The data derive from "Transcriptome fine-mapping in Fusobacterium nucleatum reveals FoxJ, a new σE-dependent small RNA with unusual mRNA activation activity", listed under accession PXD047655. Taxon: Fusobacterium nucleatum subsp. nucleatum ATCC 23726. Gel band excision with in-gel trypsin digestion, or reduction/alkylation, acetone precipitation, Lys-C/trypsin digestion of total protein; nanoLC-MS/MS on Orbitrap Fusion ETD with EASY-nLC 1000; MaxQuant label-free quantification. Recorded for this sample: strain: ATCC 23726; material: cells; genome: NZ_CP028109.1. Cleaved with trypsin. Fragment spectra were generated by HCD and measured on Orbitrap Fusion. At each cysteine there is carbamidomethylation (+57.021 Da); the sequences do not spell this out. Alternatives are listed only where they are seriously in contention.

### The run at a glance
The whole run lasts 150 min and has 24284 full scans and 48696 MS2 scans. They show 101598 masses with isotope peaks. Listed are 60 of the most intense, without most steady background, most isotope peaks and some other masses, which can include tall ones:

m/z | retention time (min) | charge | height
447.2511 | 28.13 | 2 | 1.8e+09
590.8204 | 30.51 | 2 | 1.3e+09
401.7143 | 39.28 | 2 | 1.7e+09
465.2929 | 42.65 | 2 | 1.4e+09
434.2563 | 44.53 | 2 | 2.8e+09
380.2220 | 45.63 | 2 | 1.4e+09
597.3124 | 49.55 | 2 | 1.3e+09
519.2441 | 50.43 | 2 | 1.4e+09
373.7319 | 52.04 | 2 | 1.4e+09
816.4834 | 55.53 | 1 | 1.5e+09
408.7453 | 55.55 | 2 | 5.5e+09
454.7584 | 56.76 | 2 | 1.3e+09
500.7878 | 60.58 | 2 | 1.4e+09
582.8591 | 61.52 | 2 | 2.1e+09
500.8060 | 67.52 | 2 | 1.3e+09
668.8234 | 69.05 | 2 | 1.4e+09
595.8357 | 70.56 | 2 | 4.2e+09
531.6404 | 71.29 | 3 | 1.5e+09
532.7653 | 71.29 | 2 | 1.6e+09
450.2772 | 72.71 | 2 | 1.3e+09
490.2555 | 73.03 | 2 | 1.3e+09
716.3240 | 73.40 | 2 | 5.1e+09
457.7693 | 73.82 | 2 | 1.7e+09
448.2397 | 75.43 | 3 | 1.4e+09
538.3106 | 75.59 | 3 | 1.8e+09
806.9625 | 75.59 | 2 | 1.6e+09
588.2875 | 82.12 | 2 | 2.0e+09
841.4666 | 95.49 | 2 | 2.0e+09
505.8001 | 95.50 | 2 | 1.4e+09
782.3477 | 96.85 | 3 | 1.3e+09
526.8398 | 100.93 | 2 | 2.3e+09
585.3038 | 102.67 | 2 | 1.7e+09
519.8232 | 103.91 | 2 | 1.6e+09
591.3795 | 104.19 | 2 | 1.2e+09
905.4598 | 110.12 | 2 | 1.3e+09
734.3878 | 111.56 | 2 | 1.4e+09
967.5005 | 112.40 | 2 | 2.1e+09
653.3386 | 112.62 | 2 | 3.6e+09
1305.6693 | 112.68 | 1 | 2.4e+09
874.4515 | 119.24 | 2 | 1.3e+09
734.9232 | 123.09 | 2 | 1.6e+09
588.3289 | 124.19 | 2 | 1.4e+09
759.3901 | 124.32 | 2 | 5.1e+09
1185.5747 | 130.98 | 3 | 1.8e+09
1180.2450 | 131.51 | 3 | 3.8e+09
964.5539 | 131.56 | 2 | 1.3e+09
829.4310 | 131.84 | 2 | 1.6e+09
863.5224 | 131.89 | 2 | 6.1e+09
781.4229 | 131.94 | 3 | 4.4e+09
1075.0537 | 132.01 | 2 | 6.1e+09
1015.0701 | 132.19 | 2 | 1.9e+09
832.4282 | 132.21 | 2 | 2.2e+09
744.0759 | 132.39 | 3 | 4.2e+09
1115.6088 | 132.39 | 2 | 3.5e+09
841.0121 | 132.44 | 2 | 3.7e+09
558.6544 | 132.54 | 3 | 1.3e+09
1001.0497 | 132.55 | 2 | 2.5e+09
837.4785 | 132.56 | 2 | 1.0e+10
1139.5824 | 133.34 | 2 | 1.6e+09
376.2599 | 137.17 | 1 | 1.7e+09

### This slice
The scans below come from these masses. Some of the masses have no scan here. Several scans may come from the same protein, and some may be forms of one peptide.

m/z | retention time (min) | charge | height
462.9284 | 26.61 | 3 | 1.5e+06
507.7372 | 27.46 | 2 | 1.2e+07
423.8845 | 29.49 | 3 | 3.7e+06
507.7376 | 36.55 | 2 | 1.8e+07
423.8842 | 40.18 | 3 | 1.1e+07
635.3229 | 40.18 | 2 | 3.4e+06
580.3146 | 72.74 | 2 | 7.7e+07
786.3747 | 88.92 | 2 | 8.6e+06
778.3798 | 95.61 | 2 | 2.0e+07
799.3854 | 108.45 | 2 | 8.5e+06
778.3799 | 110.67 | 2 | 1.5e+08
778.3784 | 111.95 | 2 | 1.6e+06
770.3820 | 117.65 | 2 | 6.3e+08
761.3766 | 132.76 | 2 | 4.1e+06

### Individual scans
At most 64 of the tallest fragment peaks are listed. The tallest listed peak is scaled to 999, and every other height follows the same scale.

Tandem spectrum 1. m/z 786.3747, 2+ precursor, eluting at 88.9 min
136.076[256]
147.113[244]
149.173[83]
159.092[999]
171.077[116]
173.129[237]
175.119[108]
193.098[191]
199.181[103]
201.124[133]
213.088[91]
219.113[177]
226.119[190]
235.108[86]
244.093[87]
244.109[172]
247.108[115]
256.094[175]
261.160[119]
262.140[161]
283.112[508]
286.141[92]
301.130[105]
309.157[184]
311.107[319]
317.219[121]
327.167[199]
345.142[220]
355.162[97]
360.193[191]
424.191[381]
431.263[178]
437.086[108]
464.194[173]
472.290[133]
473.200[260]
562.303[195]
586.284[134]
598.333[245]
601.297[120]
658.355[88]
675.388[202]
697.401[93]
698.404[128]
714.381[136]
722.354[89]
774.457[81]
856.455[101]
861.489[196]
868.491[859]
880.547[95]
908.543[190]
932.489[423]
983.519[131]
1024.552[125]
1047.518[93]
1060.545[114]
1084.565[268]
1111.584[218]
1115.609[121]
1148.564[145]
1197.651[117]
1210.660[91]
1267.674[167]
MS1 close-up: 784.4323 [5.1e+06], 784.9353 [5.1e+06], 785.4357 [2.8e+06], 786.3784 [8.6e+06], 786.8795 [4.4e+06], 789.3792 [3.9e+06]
Putative IDs:
  M[+15.9949]YLTDPIADM[+15.9949]LTR (prob. 99%)
Peak annotations: {"y1+": 175.119, "y6+": 722.354, "y8+": 932.489, "y9+": 1047.518, "y10+": 1148.564, "b2+": 311.107, "b3+": 424.191, "y4-CH4SO+": 472.290, "y6-CH4SO+": 658.355, "y8-CH4SO+": 868.491, "y9-CH4SO+": 983.519, "y10-CH4SO+": 1084.565, "y11-CH4SO+": 1197.651, "b2-CH4SO+": 247.108, "b3-CH4SO+": 360.193, "a2+": 283.112, "Imm-Y": 136.076}

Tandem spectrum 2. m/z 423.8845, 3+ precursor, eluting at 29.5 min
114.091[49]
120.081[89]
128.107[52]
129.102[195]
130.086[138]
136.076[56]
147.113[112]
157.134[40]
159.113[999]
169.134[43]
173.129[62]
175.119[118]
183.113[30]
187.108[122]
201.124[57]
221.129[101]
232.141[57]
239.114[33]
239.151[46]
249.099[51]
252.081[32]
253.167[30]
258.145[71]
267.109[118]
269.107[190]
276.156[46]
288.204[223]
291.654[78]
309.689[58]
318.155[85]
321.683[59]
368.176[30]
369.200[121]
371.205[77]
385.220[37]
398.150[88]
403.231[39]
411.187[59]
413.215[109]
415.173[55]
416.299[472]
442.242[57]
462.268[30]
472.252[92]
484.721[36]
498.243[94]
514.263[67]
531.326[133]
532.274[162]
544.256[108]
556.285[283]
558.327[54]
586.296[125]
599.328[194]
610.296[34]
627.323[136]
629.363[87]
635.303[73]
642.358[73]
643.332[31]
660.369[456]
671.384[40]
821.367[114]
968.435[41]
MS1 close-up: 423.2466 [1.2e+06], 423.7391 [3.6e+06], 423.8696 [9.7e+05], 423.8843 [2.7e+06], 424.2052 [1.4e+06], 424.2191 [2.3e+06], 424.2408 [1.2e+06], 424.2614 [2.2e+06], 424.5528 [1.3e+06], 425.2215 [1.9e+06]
Putative IDs:
  VRN[+0.9840]ANAVMHEK (prob. 98%)
Peak annotations: {"y1+": 147.113, "y2+": 276.156, "y3+": 413.215, "y4+": 544.256, "b3+": 371.205, "b4+": 442.242, "b5+": 556.285, "b6+": 627.323, "y1-H2O+": 129.102, "y1-NH3+": 130.086, "y2-H2O+": 258.145, "b2-NH3+": 239.151, "b2-NH3++": 120.081, "b6-NH3+": 610.296, "a6+": 599.328}

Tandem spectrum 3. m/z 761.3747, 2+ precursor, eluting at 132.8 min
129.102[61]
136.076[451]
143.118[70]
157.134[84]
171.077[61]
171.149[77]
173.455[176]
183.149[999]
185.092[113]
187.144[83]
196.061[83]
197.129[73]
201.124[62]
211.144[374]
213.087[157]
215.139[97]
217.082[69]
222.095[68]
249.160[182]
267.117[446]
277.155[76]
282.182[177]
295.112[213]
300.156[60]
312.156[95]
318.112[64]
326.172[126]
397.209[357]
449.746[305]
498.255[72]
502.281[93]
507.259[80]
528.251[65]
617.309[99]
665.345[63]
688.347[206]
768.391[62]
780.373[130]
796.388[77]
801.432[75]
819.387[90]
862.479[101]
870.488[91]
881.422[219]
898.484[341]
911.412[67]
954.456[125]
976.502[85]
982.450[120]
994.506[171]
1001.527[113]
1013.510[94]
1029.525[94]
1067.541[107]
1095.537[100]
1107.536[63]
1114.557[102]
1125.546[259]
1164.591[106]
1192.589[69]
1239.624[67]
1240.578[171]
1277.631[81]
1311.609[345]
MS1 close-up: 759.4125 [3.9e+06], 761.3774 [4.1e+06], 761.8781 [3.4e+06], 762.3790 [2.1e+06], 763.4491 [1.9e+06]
Putative IDs:
  MYLTDPIADMLT[-18.0106]R (prob. 80%)
  other (prob. 20%)
Peak annotations: {"y4+": 502.281, "y5+": 617.309, "y6+": 688.347, "y7+": 801.432, "y8+": 898.484, "y8++": 449.746, "y9+": 1013.510, "y9++": 507.259, "y10+": 1114.557, "b2+": 295.112, "y9-H2O++": 498.255, "a2+": 267.117, "int. PIA": 282.182, "int. IAD": 300.156, "int. ADM": 318.112, "int. DPI": 326.172, "int. DPIA": 397.209, "int. PIADM": 528.251, "Imm-Y": 136.076}

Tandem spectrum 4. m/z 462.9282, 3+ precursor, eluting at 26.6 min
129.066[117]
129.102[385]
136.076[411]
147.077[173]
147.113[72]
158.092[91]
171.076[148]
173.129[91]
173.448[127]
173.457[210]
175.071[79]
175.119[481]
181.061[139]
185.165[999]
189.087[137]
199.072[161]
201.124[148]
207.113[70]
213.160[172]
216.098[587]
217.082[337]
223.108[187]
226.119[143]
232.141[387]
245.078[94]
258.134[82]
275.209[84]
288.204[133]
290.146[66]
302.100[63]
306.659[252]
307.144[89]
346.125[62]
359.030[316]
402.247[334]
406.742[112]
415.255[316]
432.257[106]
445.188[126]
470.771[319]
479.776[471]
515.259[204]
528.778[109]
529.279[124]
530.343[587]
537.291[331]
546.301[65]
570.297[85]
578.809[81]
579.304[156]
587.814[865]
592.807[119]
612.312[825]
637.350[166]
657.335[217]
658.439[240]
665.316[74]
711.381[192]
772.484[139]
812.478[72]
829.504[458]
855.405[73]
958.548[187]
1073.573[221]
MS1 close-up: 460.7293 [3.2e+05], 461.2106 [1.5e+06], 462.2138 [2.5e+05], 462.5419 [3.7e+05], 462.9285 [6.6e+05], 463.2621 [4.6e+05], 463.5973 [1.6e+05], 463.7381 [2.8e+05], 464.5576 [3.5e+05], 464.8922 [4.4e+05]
Putative IDs:
  IVTDEGNKKNIR (prob. 99%)
Peak annotations: {"y1+": 175.119, "y2+": 288.204, "y3+": 402.247, "y4+": 530.343, "y5+": 658.439, "y6+": 772.484, "y7+": 829.504, "y7++": 415.255, "y8+": 958.548, "y8++": 479.776, "y9+": 1073.573, "y9++": 537.291, "y10++": 587.814, "y11++": 637.350, "b2+": 213.160, "y1-NH3+": 158.092, "y7-NH3+": 812.478, "y7-NH3++": 406.742, "y8-H2O++": 470.771, "y9-NH3++": 528.778, "y10-H2O++": 578.809, "y10-NH3++": 579.304, "a2+": 185.165, "int. VT-CO": 173.129, "int. TD-CO": 189.087, "int. TD-H2O": 199.072, "int. VT": 201.124, "int. TD": 217.082, "int. DE": 245.078, "int. DEG": 302.100, "int. TDE": 346.125, "y9-NH3++ isotope": 529.279}

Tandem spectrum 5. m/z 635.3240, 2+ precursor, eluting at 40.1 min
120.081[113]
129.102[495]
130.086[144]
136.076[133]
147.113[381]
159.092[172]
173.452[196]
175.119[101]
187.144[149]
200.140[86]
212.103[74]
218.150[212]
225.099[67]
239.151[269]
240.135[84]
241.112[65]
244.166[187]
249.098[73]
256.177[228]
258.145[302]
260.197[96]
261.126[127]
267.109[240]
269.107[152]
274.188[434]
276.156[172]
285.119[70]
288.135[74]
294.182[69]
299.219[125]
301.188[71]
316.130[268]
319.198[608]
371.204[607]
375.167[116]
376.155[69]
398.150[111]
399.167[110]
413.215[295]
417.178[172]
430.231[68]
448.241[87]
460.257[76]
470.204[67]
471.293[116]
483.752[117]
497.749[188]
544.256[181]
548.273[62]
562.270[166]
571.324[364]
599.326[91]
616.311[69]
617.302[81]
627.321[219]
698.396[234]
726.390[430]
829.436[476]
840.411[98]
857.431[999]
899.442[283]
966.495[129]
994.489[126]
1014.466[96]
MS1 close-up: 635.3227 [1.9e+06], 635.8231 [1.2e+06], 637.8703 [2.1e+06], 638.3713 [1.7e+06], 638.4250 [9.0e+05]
The same neutral mass as scan 2, at another charge, but 11 min later. Shared peaks include that scan's b3+, b6+, y1+, y2+, y3+ and y4+.
Putative IDs:
  VRN[+0.9840]ANAVMHEK (prob. 99%)
Peak annotations: {"y1+": 147.113, "y2+": 276.156, "y3+": 413.215, "y4+": 544.256, "y8+": 899.442, "y9+": 1014.466, "b2+": 256.177, "b3+": 371.204, "b6+": 627.321, "b7+": 726.390, "b8+": 857.431, "b9+": 994.489, "b9++": 497.749, "b10++": 562.270, "y1-H2O+": 129.102, "y1-NH3+": 130.086, "y2-H2O+": 258.145, "b2-NH3+": 239.151, "b8-NH3+": 840.411, "a6+": 599.326, "a7+": 698.396, "a8+": 829.436, "a9+": 966.495, "int. MH-CO": 241.112, "int. HE-H2O": 249.098, "int. HE": 267.109, "int. MH": 269.107, "int. MHE": 398.150}

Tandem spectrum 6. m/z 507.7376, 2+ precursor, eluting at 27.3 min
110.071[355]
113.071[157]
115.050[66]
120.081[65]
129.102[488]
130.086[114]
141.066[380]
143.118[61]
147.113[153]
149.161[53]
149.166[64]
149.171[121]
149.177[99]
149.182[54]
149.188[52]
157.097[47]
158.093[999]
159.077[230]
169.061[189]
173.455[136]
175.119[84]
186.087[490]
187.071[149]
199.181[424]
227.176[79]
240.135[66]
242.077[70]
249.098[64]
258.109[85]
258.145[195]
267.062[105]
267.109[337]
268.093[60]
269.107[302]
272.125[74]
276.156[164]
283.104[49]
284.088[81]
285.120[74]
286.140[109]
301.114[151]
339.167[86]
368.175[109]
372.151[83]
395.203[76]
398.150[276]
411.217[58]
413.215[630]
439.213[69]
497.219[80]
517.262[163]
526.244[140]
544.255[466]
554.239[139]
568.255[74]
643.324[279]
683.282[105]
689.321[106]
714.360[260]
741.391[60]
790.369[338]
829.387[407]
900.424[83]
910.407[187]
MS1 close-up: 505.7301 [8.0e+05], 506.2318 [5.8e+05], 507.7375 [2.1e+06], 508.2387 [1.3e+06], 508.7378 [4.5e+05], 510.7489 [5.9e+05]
Compared with scan 2, the neutral mass is about 255.17 Da lighter. Shared peaks include that scan's y1+, y2+, y3+ and y4+. Moved by the same mass: scan 2's b5+ to 301.114 (b3+ here), b6+ to 372.151 (b4+ here).
Putative IDs:
  NAN[+0.9840]AVMHEK (prob. 99%)
Peak annotations: {"y1+": 147.113, "y2+": 276.156, "y3+": 413.215, "y4+": 544.255, "y5+": 643.324, "y6+": 714.360, "y7+": 829.387, "y8+": 900.424, "b2+": 186.087, "b3+": 301.114, "b4+": 372.151, "y1-H2O+": 129.102, "y1-NH3+": 130.086, "y2-H2O+": 258.145, "y3-H2O+": 395.203, "y4-H2O+": 526.244, "b2-NH3+": 169.061, "b3-H2O+": 283.104, "b3-NH3+": 284.088, "a2+": 158.093, "int. AN[+0.9840]-CO": 159.077, "int. AN[+0.9840]": 187.071, "int. HE-H2O": 249.098, "int. AN[+0.9840]A": 258.109, "int. HE": 267.109, "int. MH": 269.107, "int. N[+0.9840]AV": 286.140, "int. VMH": 368.175, "int. MHE": 398.150, "int. AVMH": 439.213, "int. VMHE": 497.219, "Imm-H": 110.071}

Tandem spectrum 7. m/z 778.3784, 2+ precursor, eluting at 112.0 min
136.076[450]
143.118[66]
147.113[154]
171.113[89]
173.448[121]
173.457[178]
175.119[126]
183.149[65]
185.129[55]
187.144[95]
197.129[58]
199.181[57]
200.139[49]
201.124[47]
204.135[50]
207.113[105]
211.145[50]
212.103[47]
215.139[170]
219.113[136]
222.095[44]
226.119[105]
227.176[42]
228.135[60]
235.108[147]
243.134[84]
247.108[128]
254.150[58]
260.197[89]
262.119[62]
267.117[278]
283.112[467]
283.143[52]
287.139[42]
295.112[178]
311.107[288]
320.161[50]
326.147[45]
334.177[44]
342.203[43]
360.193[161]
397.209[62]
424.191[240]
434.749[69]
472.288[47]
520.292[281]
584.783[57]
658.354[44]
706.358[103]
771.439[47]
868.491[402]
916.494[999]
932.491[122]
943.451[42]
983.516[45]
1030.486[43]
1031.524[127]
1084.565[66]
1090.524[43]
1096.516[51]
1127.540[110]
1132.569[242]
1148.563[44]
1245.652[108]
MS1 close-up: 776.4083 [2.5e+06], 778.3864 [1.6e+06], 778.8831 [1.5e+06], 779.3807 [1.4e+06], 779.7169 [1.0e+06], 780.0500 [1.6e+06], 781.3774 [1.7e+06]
Against scan 1, the neutral mass is about 15.99 Da lighter. Shared peaks include scan 1's b2+, b3+ and y1+. Moved by the same mass: scan 1's y6+ to 706.358, y8+ to 916.494, y9+ to 1031.524, y10+ to 1132.569.
Putative IDs:
  M[+15.9949]YLTDPIADMLTR (prob. 99%)
Peak annotations: {"y1+": 175.119, "y4+": 520.292, "y6+": 706.358, "y8+": 916.494, "y9+": 1031.524, "y10+": 1132.569, "y11+": 1245.652, "b2+": 311.107, "b3+": 424.191, "b2-CH4SO+": 247.108, "b3-CH4SO+": 360.193, "a2+": 283.112, "int. PI-CO": 183.149, "int. IA": 185.129, "int. LT-CO": 187.144, "int. LT-H2O": 197.129, "int. PI": 211.145, "int. LT": 215.139, "int. DPIA": 397.209, "Imm-Y": 136.076}

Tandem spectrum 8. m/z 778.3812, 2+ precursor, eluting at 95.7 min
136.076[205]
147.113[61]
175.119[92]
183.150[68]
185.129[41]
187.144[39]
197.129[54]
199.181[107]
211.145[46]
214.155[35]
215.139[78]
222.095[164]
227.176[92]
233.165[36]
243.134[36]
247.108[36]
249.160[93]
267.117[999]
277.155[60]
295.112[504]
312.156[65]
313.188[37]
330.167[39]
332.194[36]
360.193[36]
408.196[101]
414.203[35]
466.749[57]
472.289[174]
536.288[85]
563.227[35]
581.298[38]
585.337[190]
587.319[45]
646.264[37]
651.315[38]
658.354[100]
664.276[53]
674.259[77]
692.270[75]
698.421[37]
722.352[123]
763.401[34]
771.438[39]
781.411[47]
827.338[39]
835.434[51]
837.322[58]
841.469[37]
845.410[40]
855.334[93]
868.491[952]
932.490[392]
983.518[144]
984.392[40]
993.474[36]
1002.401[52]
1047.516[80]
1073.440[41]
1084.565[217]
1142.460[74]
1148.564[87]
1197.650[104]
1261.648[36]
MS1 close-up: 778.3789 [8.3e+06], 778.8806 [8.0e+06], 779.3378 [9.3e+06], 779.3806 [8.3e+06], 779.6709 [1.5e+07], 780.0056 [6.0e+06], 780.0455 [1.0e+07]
Relative to scan 1, this peptide measures about 15.99 Da lighter. The peaks in common include scan 1's y1+, y6+, y8+, y9+ and y10+. Moved by the same mass: that scan's b2+ to 295.112, b3+ to 408.196.
Putative IDs:
  MYLTDPIADM[+15.9949]LTR (prob. 99%)
Peak annotations: {"y1+": 175.119, "y4+": 536.288, "y5+": 651.315, "y6+": 722.352, "y7+": 835.434, "y8+": 932.490, "y8++": 466.749, "y9+": 1047.516, "y10+": 1148.564, "y11+": 1261.648, "b2+": 295.112, "b3+": 408.196, "y4-CH4SO+": 472.289, "y5-CH4SO+": 587.319, "y6-CH4SO+": 658.354, "y7-CH4SO+": 771.438, "y8-CH4SO+": 868.491, "y9-CH4SO+": 983.518, "y10-CH4SO+": 1084.565, "y11-CH4SO+": 1197.650, "a2+": 267.117, "int. PI-CO": 183.150, "int. IA": 185.129, "int. LT-CO": 187.144, "int. LT-H2O": 197.129, "int. PI": 211.145, "int. LT": 215.139, "int. YL-CO": 249.160, "int. YL": 277.155, "int. LTD-H2O": 312.156, "int. LTD": 330.167, "Imm-Y": 136.076}

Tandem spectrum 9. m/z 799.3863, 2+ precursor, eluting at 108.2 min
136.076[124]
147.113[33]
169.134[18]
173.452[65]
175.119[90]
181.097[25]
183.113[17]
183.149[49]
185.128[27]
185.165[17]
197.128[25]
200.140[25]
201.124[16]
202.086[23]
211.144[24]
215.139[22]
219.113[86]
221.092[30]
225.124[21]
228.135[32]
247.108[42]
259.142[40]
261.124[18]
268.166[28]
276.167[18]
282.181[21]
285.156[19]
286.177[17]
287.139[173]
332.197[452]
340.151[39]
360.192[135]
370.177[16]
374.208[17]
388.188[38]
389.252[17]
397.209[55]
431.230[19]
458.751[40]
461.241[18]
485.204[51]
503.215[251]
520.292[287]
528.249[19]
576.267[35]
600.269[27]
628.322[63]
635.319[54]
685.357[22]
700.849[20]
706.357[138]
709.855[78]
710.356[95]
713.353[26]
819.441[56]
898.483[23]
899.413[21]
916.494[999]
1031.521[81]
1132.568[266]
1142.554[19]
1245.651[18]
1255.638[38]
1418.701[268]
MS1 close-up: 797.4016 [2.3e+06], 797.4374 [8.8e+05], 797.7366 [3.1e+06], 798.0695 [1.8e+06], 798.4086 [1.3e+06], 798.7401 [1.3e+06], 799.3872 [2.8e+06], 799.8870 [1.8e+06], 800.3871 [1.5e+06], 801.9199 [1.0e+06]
Compared with scan 7, the neutral mass is about 42.02 Da heavier. Recurring here: scan 7's y1+, y4+, y6+, y8+, y9+, y10+ and y11+.
Putative IDs:
  [+42.0106]-M[+15.9949]YLTDPIADMLTR (prob. 99%)
Peak annotations: {"y1+": 175.119, "y2+": 276.167, "y3+": 389.252, "y4+": 520.292, "y5+": 635.319, "y6+": 706.357, "y7+": 819.441, "y8+": 916.494, "y8++": 458.751, "y9+": 1031.521, "y10+": 1132.568, "y11+": 1245.651, "y2-NH3+": 259.142, "y8-H2O+": 898.483, "int. PI-CO": 183.149, "int. IA": 185.128, "int. LT-H2O": 197.128, "int. PI": 211.144, "int. LT": 215.139, "int. PIA": 282.181, "int. DPIA": 397.209, "int. PIADM": 528.249, "Imm-Y": 136.076}

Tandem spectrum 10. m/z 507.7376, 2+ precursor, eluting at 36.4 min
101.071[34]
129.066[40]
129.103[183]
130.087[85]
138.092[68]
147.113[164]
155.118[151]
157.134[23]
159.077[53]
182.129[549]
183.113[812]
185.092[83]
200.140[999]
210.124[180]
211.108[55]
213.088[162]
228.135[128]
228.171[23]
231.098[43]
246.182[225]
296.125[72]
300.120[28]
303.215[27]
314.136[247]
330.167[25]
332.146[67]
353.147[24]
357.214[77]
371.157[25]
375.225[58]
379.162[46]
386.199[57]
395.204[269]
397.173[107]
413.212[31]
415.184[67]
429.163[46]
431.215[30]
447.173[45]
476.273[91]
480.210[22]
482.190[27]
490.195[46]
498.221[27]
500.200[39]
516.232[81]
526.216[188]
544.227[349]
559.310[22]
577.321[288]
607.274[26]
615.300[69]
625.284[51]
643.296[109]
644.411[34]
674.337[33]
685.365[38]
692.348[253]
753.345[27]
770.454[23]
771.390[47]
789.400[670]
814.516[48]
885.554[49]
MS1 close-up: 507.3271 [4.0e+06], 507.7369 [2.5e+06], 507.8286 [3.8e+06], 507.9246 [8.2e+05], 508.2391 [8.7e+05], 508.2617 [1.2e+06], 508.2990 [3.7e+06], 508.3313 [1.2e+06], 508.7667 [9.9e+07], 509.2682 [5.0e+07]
Putative IDs: none found

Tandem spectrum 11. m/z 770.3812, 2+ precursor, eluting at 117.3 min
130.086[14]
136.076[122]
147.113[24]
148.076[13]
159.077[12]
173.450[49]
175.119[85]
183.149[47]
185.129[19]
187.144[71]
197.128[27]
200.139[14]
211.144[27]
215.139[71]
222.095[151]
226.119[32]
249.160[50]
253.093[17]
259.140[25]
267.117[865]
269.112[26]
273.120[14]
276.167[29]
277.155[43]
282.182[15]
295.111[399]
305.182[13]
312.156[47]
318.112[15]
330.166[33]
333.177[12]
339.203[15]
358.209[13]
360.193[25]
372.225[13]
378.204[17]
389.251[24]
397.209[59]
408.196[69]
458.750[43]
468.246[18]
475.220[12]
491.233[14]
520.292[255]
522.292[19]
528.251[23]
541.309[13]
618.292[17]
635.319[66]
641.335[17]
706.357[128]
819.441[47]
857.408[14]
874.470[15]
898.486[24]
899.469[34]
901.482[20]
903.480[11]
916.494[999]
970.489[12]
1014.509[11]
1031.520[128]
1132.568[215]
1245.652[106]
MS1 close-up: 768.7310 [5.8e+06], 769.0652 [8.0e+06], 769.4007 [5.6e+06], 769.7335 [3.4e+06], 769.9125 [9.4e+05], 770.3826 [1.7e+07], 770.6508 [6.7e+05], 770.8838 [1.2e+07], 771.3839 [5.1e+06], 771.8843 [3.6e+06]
Compared with scan 7, the neutral mass is about 15.99 Da lighter. Shared peaks include scan 7's y1+, y4+, y6+, y8+, y9+, y10+ and y11+. Moved by the same mass: scan 7's b2+ to 295.111, b3+ to 408.196.
Putative IDs:
  MYLTDPIADMLTR (prob. 99%)
Peak annotations: {"y1+": 175.119, "y2+": 276.167, "y3+": 389.251, "y4+": 520.292, "y5+": 635.319, "y6+": 706.357, "y7+": 819.441, "y8+": 916.494, "y8++": 458.750, "y9+": 1031.520, "y10+": 1132.568, "y11+": 1245.652, "b2+": 295.111, "b3+": 408.196, "y2-NH3+": 259.140, "y3-NH3+": 372.225, "y5-NH3+": 618.292, "y8-H2O+": 898.486, "y8-NH3+": 899.469, "b4-H2O+": 491.233, "a2+": 267.117, "int. PI-CO": 183.149, "int. IA": 185.129, "int. LT-CO": 187.144, "int. LT-H2O": 197.128, "int. PI": 211.144, "int. LT": 215.139, "int. YL-CO": 249.160, "int. YL": 277.155, "int. PIA": 282.182, "int. LTD-H2O": 312.156, "int. ADM": 318.112, "int. LTD": 330.166, "int. YLT-H2O": 360.193, "int. YLT": 378.204, "int. DPIA": 397.209, "int. PIADM": 528.251, "int. PIADML": 641.335, "Imm-Y": 136.076}

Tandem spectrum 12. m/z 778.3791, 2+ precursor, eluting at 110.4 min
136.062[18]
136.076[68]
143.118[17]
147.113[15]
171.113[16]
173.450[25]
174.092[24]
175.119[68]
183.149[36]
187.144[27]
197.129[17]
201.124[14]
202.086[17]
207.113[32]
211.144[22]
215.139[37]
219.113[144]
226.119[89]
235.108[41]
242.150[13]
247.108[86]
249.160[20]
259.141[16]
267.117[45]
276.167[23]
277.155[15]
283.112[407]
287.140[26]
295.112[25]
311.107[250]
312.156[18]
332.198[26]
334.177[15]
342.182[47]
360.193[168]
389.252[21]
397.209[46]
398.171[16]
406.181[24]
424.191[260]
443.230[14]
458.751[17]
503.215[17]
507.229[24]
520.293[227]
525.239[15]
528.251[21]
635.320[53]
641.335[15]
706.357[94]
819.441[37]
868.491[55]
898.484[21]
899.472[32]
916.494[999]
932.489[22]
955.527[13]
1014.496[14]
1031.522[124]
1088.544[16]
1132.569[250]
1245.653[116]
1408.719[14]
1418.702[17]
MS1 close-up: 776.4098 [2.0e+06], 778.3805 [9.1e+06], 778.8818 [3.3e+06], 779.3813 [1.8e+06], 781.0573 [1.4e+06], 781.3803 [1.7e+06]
The same precursor as scan 7, but 2 min earlier. Recurring here: that scan's b3+, y1+, y4+, y6+, y8+, y9+, y10+ and y11+.
Putative IDs:
  M[+15.9949]YLTDPIADMLTR (prob. 99%)
Peak annotations: {"y1+": 175.119, "y2+": 276.167, "y3+": 389.252, "y4+": 520.293, "y5+": 635.320, "y6+": 706.357, "y7+": 819.441, "y8+": 916.494, "y8++": 458.751, "y9+": 1031.522, "y10+": 1132.569, "y11+": 1245.653, "y12+": 1408.719, "b2+": 311.107, "b3+": 424.191, "b4+": 525.239, "y2-NH3+": 259.141, "y8-H2O+": 898.484, "y8-NH3+": 899.472, "y9-NH3+": 1014.496, "b2-CH4SO+": 247.108, "b3-CH4SO+": 360.193, "b3-H2O+": 406.181, "b4-H2O+": 507.229, "a2+": 283.112, "int. PI-CO": 183.149, "int. LT-CO": 187.144, "int. LT-H2O": 197.129, "int. PI": 211.144, "int. LT": 215.139, "int. YL-CO": 249.160, "int. YL": 277.155, "int. DPIA": 397.209, "int. PIADM": 528.251, "int. PIADML": 641.335, "Imm-Y": 136.076}

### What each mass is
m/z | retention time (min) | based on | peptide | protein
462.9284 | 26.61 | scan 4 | IVTDEGNKKNIR | rpsH
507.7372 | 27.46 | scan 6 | NAN[+0.9840]AVMHEK | rpsH
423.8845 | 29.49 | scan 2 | VRN[+0.9840]ANAVMHEK | rpsH
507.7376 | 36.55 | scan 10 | unlabelled | -
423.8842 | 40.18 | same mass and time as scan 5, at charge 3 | VRN[+0.9840]ANAVMHEK | rpsH
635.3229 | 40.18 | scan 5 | VRN[+0.9840]ANAVMHEK | rpsH
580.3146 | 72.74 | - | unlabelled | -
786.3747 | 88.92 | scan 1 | M[+15.9949]YLTDPIADM[+15.9949]LTR | rpsH
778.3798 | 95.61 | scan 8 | MYLTDPIADM[+15.9949]LTR | rpsH
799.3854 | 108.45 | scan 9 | [+42.0106]-M[+15.9949]YLTDPIADMLTR | rpsH
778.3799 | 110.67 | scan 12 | M[+15.9949]YLTDPIADMLTR | rpsH
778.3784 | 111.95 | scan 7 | M[+15.9949]YLTDPIADMLTR | rpsH
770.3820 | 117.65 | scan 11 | MYLTDPIADMLTR | rpsH
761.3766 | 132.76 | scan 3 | MYLTDPIADMLT[-18.0106]R (uncertain) | rpsH, if the peptide is right

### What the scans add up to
- Scans 1, 2, 4, 5, 6, 7, 8, 9, 11 and 12: 4 peptides of Small ribosomal subunit protein uS8 (rpsH, Q8RIH0). These scans cover residues 1-24 and 51-62 of its 132 residues. Scan 3 may belong here too.